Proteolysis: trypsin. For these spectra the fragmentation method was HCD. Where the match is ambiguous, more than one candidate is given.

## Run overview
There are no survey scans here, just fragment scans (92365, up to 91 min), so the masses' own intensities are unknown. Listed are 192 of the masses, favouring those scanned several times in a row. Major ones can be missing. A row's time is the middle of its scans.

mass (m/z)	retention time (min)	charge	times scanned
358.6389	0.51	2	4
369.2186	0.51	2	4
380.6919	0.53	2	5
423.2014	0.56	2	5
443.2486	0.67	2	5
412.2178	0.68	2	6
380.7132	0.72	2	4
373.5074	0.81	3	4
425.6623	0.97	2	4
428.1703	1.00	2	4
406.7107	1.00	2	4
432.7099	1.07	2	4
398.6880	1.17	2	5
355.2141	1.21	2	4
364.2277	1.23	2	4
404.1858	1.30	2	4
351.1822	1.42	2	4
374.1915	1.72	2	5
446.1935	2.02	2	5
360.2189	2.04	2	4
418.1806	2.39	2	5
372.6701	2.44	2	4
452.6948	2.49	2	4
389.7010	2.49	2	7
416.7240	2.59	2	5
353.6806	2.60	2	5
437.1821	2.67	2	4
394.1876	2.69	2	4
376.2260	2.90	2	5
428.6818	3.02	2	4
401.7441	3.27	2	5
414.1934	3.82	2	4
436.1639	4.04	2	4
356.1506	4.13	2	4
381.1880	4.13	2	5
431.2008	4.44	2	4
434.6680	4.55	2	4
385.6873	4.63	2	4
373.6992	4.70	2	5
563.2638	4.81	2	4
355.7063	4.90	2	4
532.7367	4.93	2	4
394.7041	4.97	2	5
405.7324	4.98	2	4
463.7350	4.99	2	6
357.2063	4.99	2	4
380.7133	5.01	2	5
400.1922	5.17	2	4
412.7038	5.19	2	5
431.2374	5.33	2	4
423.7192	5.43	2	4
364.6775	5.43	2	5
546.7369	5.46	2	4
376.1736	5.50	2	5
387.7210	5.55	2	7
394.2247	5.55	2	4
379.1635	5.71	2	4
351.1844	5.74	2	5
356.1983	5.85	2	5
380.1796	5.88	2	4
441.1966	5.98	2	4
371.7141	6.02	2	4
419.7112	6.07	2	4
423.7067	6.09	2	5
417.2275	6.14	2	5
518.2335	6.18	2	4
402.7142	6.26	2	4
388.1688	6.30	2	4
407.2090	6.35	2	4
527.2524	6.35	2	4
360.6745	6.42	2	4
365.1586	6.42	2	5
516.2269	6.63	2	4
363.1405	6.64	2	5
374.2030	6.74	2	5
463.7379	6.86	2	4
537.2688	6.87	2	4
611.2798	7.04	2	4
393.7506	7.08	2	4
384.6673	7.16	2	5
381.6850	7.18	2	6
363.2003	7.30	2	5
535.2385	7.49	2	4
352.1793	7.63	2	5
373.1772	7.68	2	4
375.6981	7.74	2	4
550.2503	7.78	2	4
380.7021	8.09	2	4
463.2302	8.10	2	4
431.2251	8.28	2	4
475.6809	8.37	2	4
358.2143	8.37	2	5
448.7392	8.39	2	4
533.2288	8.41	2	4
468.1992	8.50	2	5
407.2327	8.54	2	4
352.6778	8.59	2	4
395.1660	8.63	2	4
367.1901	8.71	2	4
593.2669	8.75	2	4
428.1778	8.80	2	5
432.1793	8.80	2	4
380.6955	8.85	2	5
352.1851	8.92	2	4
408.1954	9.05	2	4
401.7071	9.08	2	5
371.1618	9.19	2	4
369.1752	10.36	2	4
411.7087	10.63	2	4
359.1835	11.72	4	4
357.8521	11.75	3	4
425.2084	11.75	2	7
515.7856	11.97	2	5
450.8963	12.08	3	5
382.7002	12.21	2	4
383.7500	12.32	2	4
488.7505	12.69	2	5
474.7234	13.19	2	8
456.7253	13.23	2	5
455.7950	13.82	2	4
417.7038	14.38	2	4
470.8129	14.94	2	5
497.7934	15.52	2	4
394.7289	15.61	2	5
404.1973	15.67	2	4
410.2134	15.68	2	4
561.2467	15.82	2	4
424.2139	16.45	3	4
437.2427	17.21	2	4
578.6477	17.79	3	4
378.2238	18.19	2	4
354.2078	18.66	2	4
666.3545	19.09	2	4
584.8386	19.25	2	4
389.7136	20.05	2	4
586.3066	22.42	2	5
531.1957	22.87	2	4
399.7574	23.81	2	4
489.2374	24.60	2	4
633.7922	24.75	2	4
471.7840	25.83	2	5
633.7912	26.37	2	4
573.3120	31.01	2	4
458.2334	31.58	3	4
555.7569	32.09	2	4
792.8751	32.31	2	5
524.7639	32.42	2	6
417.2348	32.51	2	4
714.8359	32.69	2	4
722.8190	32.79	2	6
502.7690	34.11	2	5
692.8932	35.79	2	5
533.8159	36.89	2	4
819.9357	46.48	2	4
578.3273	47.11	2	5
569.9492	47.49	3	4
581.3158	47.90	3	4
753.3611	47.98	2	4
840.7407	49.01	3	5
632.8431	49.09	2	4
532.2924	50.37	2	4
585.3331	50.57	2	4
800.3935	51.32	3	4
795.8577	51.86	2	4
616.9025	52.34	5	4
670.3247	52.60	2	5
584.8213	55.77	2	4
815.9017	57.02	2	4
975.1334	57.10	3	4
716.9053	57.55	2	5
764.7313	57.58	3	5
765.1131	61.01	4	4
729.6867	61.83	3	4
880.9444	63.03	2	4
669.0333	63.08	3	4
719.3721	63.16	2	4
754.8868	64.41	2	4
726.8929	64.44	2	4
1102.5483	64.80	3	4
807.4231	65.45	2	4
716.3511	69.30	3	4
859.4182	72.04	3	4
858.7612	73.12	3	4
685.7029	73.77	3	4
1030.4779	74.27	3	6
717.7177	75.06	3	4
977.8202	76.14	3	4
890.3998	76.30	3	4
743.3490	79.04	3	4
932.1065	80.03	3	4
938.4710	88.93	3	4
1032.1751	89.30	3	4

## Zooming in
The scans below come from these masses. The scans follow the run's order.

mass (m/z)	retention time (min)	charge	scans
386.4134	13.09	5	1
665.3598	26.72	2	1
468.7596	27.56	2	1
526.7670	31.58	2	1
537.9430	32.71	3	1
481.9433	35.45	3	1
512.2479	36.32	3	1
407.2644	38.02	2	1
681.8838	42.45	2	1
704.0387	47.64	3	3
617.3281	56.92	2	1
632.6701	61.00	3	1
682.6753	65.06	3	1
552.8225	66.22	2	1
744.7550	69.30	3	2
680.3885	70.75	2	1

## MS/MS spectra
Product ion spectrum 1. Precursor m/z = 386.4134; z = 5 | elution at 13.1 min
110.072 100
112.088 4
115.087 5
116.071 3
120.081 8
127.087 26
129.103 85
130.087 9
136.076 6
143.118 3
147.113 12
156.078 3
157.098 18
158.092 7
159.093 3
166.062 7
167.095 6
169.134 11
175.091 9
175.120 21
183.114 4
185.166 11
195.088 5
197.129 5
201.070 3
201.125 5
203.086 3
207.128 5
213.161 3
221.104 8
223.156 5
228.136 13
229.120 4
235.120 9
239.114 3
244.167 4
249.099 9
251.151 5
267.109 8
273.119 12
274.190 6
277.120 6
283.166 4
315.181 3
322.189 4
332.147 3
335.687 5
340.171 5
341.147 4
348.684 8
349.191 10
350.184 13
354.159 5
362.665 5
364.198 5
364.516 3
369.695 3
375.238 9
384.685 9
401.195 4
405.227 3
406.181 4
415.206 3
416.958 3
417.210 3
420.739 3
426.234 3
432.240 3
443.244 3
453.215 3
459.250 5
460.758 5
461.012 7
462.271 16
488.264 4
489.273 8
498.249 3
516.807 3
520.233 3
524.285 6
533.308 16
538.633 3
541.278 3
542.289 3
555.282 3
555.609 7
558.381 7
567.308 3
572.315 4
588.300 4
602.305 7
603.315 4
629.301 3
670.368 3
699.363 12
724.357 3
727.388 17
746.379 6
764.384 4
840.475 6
Best hit: unidentified

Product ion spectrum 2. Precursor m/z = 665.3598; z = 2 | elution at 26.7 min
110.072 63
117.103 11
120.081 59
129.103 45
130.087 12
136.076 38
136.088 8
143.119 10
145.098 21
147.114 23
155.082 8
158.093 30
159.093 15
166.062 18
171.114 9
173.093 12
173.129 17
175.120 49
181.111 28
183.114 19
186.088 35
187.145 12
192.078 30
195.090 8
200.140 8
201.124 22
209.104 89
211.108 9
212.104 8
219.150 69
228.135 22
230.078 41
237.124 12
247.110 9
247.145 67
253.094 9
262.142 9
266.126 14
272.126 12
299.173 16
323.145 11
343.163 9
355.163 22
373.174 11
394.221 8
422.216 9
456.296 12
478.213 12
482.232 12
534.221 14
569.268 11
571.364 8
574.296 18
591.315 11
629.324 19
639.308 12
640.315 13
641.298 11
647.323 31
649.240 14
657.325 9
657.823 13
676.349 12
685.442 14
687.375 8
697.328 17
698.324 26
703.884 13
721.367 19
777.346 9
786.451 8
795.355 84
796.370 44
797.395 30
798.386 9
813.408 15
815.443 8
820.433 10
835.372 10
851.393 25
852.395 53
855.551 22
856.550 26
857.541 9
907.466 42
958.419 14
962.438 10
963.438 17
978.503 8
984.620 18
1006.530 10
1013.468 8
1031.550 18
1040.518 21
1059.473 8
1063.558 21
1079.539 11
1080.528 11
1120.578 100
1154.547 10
Best hit: not identified
Seems to contain ions of: AHGGVSVFGGVGER/2 at m/z 664.84, with y1 (175.120), b2 (209.104), b3 (266.126), b4 (323.145), b5 (422.216), y6 (574.296), y7 (721.367), y8 (820.433), y9 (907.466), y10 (1006.530), y11 (1063.558), y12 (1120.578)

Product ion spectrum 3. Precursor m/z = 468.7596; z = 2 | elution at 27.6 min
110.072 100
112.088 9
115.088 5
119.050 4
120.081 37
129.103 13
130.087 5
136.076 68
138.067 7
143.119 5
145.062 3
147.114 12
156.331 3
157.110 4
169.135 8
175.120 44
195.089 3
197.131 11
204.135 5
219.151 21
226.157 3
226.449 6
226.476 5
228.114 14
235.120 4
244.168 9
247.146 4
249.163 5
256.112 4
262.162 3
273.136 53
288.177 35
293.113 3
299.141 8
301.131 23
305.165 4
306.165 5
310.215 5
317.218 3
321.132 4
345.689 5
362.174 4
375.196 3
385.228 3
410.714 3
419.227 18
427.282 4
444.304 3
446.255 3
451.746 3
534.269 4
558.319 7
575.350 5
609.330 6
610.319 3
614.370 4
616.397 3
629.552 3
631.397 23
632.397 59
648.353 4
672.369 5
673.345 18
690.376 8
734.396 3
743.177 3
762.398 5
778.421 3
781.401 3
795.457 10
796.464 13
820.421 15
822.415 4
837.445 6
Best hit: VFDMLRR (98%)
Peak identities: y1 (175.120), immonium F (120.081), y4 2+ (288.177), a2 (219.151), y6 2+ (419.227), y5-NH3 (673.345), y6-NH3 (820.421), immonium R-NH3 (112.088), y5 (690.376), y4-NH3 (558.319), y6 (837.445), y4 (575.350), y5 2+ (345.689), y5-H2O (672.369), b6 (762.398), b2 (247.146), y1-H2O (157.110), y3-NH3 (427.282), b3 (362.174), y6-NH3 2+ (410.714), y3 (444.304)

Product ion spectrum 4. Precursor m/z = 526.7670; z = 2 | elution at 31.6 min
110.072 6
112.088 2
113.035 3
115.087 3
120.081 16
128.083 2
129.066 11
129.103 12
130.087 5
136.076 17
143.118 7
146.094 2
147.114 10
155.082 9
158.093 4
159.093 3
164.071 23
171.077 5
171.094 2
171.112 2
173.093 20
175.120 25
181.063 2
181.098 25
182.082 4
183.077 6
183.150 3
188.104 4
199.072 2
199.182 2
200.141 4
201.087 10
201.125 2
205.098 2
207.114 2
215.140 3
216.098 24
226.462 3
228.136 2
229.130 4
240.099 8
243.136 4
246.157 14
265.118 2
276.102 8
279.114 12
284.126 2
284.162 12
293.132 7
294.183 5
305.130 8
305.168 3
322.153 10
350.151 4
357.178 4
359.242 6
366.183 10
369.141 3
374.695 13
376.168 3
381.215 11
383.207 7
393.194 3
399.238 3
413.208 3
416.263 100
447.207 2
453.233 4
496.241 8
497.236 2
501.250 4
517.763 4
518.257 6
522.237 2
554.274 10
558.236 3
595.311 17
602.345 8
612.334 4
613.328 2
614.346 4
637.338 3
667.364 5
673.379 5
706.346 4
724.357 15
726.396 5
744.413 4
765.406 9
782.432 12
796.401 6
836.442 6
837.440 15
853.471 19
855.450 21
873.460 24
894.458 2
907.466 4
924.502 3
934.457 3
Best hit: TNLEVDSFK (99%)
Peak identities: b2 (216.098), y5 (595.311), immonium F (120.081), y6 (724.357), y7 (837.440), y1-H2O (129.103), y3 (381.215), y1 (147.114), y4 (496.241), parent-NH3 2+ (518.257), y2 (294.183), y1-NH3 (130.087), parent-H2O 2+ (517.763), y6-H2O (706.346), a2 (188.104), y8-NH3 (934.457), b2-NH3 (199.072)

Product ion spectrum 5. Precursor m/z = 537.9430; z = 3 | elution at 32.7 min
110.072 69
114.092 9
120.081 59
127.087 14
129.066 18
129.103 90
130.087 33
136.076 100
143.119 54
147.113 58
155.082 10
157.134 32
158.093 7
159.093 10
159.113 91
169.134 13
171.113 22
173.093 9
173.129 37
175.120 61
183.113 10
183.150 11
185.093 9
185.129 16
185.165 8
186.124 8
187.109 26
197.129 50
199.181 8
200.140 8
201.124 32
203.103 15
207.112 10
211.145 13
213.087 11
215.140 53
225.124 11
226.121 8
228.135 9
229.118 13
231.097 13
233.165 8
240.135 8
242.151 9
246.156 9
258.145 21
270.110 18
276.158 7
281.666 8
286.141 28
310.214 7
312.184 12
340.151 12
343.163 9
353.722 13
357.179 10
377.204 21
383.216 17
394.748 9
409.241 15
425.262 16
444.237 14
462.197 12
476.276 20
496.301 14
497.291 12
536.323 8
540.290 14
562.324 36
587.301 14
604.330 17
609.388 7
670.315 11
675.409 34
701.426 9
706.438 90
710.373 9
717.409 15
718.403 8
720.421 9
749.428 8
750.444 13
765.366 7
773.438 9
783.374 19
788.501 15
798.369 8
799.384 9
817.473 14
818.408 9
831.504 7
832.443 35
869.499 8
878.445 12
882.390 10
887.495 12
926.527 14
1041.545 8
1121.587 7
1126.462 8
Best hit: SVTEGPDGYPLIHAR (99%)
Peak identities: immonium Y (136.076), a2 (159.113), y6 (706.438), immonium H (110.072), y1 (175.120), b2 (187.109), int GPD (270.110), y3 (383.216), y4 (496.301), y8 (926.527), y6 2+ (353.722), y2 (246.156), y9 (1041.545), y7 (869.499), y1-NH3 (158.093), y10-NH3 (1121.587), y5 (609.388)

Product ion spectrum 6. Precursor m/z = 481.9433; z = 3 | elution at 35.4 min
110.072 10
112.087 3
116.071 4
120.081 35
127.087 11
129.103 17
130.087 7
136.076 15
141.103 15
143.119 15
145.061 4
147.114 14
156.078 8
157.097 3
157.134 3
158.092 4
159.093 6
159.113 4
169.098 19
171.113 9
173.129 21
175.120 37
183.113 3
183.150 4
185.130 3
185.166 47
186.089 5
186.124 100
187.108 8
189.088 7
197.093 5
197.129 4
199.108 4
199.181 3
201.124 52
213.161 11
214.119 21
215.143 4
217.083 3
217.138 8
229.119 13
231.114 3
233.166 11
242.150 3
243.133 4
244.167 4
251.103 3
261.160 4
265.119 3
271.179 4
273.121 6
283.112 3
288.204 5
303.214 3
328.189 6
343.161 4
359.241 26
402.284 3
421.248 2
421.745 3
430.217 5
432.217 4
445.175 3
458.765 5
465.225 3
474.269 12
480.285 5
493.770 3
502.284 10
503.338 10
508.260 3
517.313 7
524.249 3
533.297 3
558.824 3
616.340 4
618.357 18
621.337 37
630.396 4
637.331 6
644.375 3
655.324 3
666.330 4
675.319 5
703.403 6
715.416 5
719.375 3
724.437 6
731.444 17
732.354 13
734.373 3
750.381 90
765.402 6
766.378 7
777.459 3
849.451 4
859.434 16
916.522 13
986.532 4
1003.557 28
Best hit: LVDISGQLDTVKR (99%)
Peak identities: a2 (185.166), y1 (175.120), y9 (1003.557), y5 (618.357), y6 (731.444), y8 (916.522), b2 (213.161), y4 (503.338), y9 2+ (502.284), b3 (328.189), int SGQ (273.121), y8 2+ (458.765), y9-NH3 (986.532), y11 2+ (616.340), y1-NH3 (158.092), y2 (303.214), y7-NH3 2+ (421.745), immonium R-NH3 (112.087), y9-NH3 2+ (493.770), y3 (402.284), y10 2+ (558.824), y7-H2O 2+ (421.248)
Looks chimeric with: NVEFDALR/2 at m/z 482.25, with b2 (214.119), y2 (288.204), b3 (343.161), y3 (359.241), y4 (474.269), y5 (621.337), y6 (750.381), y7 (849.451)

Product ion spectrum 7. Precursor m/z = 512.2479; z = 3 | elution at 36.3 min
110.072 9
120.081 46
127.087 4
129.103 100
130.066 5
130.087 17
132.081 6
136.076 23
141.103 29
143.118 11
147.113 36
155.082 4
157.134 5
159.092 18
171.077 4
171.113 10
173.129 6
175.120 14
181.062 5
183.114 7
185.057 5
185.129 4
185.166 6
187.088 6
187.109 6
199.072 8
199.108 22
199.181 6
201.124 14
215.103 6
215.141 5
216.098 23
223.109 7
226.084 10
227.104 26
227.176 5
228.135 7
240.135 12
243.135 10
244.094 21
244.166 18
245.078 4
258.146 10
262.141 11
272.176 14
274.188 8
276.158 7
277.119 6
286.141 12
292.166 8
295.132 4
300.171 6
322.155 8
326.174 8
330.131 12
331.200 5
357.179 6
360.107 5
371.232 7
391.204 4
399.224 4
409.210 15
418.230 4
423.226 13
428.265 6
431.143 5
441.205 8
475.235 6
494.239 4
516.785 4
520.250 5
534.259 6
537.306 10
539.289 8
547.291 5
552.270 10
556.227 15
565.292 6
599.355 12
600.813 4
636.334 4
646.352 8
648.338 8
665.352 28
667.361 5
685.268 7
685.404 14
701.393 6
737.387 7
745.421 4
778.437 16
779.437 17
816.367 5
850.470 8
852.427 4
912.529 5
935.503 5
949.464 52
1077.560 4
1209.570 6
Best hit: PEVDDEALEKFDK (99%)
Peak identities: y1-H2O (129.103), immonium F (120.081), y1 (147.113), b2 (227.104), a2 (199.108), y1-NH3 (130.087), y6 (779.437), b5 (556.227), y3 (409.210), int VDD (330.131), y2 (262.141), y4 (537.306), y7 (850.470), y5-H2O (648.338), b3 (326.174), int LEK (371.232), b6 (685.268), y10 (1209.570), int DDE (360.107), int DDEA (431.143), y3-H2O (391.204)

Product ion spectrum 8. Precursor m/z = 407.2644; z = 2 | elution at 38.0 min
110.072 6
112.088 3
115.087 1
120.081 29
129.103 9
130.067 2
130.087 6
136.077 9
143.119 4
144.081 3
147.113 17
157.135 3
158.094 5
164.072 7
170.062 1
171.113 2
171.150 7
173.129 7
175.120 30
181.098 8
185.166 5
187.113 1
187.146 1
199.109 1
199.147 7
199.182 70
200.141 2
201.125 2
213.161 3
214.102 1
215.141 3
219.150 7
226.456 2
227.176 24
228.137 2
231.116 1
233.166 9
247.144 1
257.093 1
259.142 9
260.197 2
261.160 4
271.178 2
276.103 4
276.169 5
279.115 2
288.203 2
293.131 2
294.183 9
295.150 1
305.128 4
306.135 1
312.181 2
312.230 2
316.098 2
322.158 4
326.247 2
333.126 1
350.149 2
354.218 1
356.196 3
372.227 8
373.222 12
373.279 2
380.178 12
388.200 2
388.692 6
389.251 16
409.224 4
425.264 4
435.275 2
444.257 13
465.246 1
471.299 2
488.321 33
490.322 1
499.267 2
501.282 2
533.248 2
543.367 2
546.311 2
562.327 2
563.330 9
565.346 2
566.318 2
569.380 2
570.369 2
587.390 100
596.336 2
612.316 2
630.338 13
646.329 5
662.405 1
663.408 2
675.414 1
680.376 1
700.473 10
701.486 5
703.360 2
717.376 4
Best hit: KAATVVPK (80%)
Peak identities: y1 (147.113), y1-H2O (129.103), b4 (372.227), y1-NH3 (130.087), b5 (471.299), b6 (570.369), b3 (271.178), b2 (200.141), b4-H2O (354.218)

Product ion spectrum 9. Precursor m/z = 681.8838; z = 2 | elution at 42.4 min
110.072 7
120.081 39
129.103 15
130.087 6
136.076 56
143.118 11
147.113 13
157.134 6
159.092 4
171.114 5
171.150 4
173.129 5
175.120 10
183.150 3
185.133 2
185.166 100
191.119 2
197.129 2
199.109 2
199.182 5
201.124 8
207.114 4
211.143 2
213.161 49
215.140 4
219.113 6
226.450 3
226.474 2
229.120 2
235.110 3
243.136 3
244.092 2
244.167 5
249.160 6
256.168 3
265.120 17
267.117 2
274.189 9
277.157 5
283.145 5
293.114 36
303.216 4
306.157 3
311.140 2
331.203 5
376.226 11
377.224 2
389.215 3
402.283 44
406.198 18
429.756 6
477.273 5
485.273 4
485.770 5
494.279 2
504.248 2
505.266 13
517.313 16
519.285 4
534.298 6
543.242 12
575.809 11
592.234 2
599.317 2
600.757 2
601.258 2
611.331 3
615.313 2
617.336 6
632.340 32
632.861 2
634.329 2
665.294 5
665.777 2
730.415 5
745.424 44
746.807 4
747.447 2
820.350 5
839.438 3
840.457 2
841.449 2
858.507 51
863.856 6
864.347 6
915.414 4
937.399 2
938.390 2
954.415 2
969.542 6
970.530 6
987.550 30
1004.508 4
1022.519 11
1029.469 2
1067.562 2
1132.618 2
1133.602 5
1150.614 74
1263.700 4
Best hit: VIYELIDDVRK (99%)
Peak identities: a2 (185.166), y9 (1150.614), immonium Y (136.076), y7 (858.507), b2 (213.161), y6 (745.424), y3 (402.283), int YE (293.114), y5 (632.340), y8 (987.550), int IYE (406.198), int YE-CO (265.120), y4 (517.313), y1-H2O (129.103), y1 (147.113), b4 (505.266), y9 2+ (575.809), b3 (376.226), int ID-CO (201.124), y7 2+ (429.756), int IY-CO (249.160), y1-NH3 (130.087), y8-H2O (969.542), y8-NH3 (970.530), int IY (277.157), y8-NH3 2+ (485.770), a4 (477.273), y10 (1263.700), int EL-CO (215.140), y8-H2O 2+ (485.273), int IYEL (519.285), y2 (303.216), int EL (243.136), y8 2+ (494.279), y5-NH3 (615.313), int ID (229.120)

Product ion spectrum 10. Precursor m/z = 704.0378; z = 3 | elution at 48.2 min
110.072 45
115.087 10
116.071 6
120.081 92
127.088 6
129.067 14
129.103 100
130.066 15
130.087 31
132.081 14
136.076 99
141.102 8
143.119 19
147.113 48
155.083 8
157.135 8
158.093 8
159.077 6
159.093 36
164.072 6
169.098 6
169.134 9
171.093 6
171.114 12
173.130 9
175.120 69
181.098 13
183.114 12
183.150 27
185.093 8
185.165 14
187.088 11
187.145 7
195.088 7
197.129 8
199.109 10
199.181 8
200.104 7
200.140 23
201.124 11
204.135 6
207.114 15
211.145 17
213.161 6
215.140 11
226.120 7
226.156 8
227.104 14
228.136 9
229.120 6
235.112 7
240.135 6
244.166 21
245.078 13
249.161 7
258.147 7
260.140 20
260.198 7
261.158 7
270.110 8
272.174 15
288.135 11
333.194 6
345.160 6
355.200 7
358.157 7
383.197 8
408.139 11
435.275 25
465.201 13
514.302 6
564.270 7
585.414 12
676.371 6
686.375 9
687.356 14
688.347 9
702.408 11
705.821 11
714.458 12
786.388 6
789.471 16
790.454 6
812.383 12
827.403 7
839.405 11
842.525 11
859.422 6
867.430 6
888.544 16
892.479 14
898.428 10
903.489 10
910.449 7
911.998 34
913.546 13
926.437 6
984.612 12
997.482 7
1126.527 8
Best hit: TWGGRPENVQ(deam)AAQEALLIR (90%); else TWGGRPEN(deam)VQAAQEALLIR (10%)
The peaks do not settle the modification site.
Peak identities under the best match: y1 (175.120), immonium W (159.093), y17 2+ (911.998), a2 (260.140), y8 (913.546), y5 (585.414), y6 (714.458), y7 (842.525), b2 (288.135), y17-NH3 2+ (903.489), b8 (898.428), y1-NH3 (158.093), b10 (1126.527), b9 (997.482), b3 (345.160)

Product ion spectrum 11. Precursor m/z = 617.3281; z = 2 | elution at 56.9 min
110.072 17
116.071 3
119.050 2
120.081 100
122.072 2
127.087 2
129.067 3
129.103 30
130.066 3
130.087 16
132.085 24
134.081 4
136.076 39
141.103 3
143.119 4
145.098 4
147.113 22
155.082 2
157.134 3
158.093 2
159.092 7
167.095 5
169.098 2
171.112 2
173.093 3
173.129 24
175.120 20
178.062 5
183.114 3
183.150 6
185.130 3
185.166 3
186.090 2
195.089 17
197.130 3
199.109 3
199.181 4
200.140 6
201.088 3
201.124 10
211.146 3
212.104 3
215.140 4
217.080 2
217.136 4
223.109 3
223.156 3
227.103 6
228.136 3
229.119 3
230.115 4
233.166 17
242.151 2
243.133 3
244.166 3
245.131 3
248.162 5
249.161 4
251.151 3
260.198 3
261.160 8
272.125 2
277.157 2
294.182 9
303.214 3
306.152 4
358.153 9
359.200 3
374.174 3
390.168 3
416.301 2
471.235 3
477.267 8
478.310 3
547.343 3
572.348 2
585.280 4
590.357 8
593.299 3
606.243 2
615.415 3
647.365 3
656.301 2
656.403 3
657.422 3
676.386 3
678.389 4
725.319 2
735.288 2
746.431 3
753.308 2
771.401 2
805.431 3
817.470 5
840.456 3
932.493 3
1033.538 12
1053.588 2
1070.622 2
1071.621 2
Best hit: TVTDAVEMLVR (85%)
Peak identities: a2 (173.129), y1 (175.120), y9 (1033.538), b2 (201.124), y7 (817.470), y5 (647.365), y6 (746.431), b2-H2O (183.114), y8 (932.493), y1-NH3 (158.093)

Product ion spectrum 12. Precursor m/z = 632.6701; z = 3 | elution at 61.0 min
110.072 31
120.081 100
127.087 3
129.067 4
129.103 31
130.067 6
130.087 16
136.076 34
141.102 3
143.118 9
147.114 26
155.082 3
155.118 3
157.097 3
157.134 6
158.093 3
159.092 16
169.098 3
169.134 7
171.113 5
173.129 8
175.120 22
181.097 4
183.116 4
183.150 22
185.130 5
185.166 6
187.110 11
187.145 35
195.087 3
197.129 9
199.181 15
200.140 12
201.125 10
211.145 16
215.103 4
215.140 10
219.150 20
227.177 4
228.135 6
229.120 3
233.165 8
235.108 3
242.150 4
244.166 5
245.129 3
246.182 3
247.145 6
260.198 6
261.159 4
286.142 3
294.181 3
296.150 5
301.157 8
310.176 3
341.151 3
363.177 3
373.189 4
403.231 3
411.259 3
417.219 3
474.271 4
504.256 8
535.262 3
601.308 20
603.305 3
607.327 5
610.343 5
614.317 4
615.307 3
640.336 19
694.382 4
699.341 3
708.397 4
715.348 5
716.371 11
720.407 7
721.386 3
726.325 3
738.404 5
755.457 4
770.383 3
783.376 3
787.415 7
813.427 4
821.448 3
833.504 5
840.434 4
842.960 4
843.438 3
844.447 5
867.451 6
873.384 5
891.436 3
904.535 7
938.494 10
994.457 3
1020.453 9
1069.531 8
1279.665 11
Best hit: DVALAHILAFENPSANGR as its M+1 isotope (55%); else DVALAHILAYEVPSANGR (35%)
Another sequence also explains some of the peaks.
Peak identities under the best match: immonium F (120.081), immonium H (110.072), y1 (175.120), y6 (601.308), a2 (187.110), y5 (504.256), y6 2+ (301.157), b7 (720.407), b9 (904.535), b6 (607.327), y7 (715.348), b8 (833.504), b2 (215.103), y4 (417.219), y1-NH3 (158.093), b3 (286.142)

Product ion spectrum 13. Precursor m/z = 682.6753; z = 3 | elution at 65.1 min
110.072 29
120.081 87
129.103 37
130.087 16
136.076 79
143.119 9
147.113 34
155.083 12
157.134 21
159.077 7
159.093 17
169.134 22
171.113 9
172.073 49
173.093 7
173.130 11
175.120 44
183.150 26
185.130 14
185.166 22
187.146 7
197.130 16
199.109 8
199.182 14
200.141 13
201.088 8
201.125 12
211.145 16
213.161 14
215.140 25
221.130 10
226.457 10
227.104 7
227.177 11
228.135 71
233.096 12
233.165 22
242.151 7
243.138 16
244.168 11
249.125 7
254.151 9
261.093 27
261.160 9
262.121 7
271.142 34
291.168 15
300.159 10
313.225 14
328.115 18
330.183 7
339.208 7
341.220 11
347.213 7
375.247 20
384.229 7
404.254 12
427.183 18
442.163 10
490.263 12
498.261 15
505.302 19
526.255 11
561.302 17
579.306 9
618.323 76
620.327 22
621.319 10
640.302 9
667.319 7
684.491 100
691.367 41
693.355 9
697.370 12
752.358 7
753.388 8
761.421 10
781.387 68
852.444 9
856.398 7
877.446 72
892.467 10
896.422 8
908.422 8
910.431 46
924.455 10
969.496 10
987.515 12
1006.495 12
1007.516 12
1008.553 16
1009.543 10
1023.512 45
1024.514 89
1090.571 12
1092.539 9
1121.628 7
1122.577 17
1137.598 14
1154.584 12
Best hit: GNVINPDDVVLEYGADSLR (99%)
Peak identities: immonium Y (136.076), y6 (618.323), y7 (781.387), b2 (172.073), y8 (910.431), b10 (1023.512), y1 (175.120), b3 (271.142), int PDD (328.115), int PDDV (427.183), y10 (1122.577), y5 (561.302), b10-NH3 (1006.495), y4 (490.263), int PDDVV (526.255), b9 (924.455), b4 (384.229)
Looks chimeric with: GGIIFWADTLGSK/2 at m/z 682.86, with y1 (147.113), b3 (228.135), y3 (291.168), b4 (341.220), y4 (404.254), y5 (505.302), y6 (620.327), y7 (691.367), y8 (877.446), y9 (1024.514), y10 (1137.598)

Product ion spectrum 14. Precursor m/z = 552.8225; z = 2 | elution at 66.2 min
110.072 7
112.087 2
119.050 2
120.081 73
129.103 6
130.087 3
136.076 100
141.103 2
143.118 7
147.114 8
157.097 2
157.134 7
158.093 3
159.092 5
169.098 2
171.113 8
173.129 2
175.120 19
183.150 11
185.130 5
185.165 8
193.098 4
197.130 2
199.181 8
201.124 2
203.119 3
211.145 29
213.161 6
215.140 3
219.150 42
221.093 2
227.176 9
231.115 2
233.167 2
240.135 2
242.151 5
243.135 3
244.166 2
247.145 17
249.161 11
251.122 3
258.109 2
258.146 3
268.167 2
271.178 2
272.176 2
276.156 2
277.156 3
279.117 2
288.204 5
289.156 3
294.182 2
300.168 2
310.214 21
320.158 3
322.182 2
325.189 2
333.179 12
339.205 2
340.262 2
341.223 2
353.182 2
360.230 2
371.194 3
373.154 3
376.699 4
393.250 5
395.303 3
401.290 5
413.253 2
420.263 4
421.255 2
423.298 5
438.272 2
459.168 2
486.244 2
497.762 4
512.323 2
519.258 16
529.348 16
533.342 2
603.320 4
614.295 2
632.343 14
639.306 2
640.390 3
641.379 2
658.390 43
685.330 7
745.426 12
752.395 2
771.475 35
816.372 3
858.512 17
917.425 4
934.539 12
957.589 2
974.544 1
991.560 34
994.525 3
Best hit: FVILLWGEK (90%)
Peak identities: immonium F (120.081), a2 (219.150), b2 (247.145), y7 (858.512), y4 (519.258), y5 (632.343), y6 (745.426), y3 (333.179), y1 (147.114), y1-H2O (129.103), immonium W (159.092), int WGE (373.154), y2-H2O (258.146), y1-NH3 (130.087), b3 (360.230), int ILL (340.262), y2 (276.156), y8 (957.589)

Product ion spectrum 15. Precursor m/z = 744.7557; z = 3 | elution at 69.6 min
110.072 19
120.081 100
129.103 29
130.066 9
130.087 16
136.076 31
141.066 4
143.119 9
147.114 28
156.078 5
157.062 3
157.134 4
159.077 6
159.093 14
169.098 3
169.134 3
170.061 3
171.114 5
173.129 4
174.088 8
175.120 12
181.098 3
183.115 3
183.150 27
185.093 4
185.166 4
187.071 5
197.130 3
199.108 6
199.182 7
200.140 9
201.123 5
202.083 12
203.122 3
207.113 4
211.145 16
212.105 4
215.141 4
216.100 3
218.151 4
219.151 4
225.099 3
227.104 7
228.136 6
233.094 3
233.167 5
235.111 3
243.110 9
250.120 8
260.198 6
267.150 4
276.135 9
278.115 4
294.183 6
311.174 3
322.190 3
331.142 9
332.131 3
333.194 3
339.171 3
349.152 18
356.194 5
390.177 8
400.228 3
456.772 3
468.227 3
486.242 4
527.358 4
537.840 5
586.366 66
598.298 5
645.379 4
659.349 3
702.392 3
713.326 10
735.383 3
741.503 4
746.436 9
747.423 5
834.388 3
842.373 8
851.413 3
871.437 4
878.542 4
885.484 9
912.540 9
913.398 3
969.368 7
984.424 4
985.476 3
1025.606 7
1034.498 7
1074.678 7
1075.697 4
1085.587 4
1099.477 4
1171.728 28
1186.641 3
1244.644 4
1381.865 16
Best hit: NSFFQNIPIPPVHTLGPLIK (90%)
Peak identities: immonium F (120.081), y11 2+ (586.366), y1-H2O (129.103), y1 (147.114), y11 (1171.728), int IP-CO (183.150), immonium H (110.072), b3 (349.152), y1-NH3 (130.087), y13 (1381.865), int IP (211.145), b2 (202.083), int FQ (276.135), int NI-CO (200.140), b3-H2O (331.142), int QN (243.110), int LG-CO (143.119), int FQN (390.177), a2 (174.088), y10 (1074.678), y2 (260.198), int PPV (294.183), int NI (228.136), int QNI (356.194), int LG (171.114), y10 2+ (537.840), int SF-CO (207.113), y5 (527.358), int PPVHTL (645.379), int TL (215.141), y8 (878.542), int PV-CO (169.134), b7-NH3 (834.388), int PV (197.130), int SF (235.111), b7 (851.413)

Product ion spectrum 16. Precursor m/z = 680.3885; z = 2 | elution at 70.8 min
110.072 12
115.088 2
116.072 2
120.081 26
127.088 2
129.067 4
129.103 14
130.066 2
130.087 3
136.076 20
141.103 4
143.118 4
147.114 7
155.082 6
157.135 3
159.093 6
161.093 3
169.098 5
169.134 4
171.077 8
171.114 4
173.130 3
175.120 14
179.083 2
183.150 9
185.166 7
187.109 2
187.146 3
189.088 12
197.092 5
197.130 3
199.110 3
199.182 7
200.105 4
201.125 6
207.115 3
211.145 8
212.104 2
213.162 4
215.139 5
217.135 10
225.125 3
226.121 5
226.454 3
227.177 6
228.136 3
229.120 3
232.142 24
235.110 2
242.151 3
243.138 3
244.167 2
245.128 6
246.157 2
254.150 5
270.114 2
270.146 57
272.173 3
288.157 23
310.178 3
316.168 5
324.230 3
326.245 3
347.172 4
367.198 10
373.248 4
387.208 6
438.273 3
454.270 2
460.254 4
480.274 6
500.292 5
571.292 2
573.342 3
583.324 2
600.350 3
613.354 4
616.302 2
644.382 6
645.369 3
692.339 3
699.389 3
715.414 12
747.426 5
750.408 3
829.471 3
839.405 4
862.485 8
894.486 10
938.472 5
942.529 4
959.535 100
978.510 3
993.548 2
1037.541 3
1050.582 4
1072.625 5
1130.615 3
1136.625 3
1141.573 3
Best hit: TSVIPFAAIIDGR (50%); else TSVIPFAAILDGR (50%)
Mass alone cannot separate the I and L versions.
Peak identities under the best match: y9 (959.535), b3-H2O (270.146), immonium F (120.081), y2 (232.142), b3 (288.157), y1 (175.120), y7 (715.414), b2 (189.088), int PF-CO (217.135), int IP-CO (183.150), y8 (862.485), int IP (211.145), b2-H2O (171.077), int II-CO (199.182), int VI-CO (185.166), int II (227.177), int PF (245.128), y6 (644.382), int PFAA (387.208), y9 2+ (480.274), int ID-CO (201.125), y10 (1072.625), int PFA (316.168), int SV-H2O (169.098), int PFAAI (500.292), y3 (347.172), y4 (460.254), int VI (213.162), a2 (161.093), b6 (645.369), int ID (229.120), y5 (573.342), int SV (187.109)

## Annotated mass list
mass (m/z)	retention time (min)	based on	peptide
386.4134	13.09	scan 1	unknown
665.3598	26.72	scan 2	unknown
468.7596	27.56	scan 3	VFDMLRR
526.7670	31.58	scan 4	TNLEVDSFK
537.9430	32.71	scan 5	SVTEGPDGYPLIHAR
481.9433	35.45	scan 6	LVDISGQLDTVKR
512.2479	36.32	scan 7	PEVDDEALEKFDK
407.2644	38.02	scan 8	KAATVVPK (uncertain)
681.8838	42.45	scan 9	VIYELIDDVRK
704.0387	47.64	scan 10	TWGGRPENVQ(deam)AAQEALLIR (site uncertain)
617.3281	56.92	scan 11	TVTDAVEMLVR
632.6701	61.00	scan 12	DVALAHILAFENPSANGR as its M+1 isotope (uncertain)
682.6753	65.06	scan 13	GNVINPDDVVLEYGADSLR
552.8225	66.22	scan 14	FVILLWGEK
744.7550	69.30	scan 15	NSFFQNIPIPPVHTLGPLIK
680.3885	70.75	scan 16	TSVIPFAAIIDGR (I or L uncertain)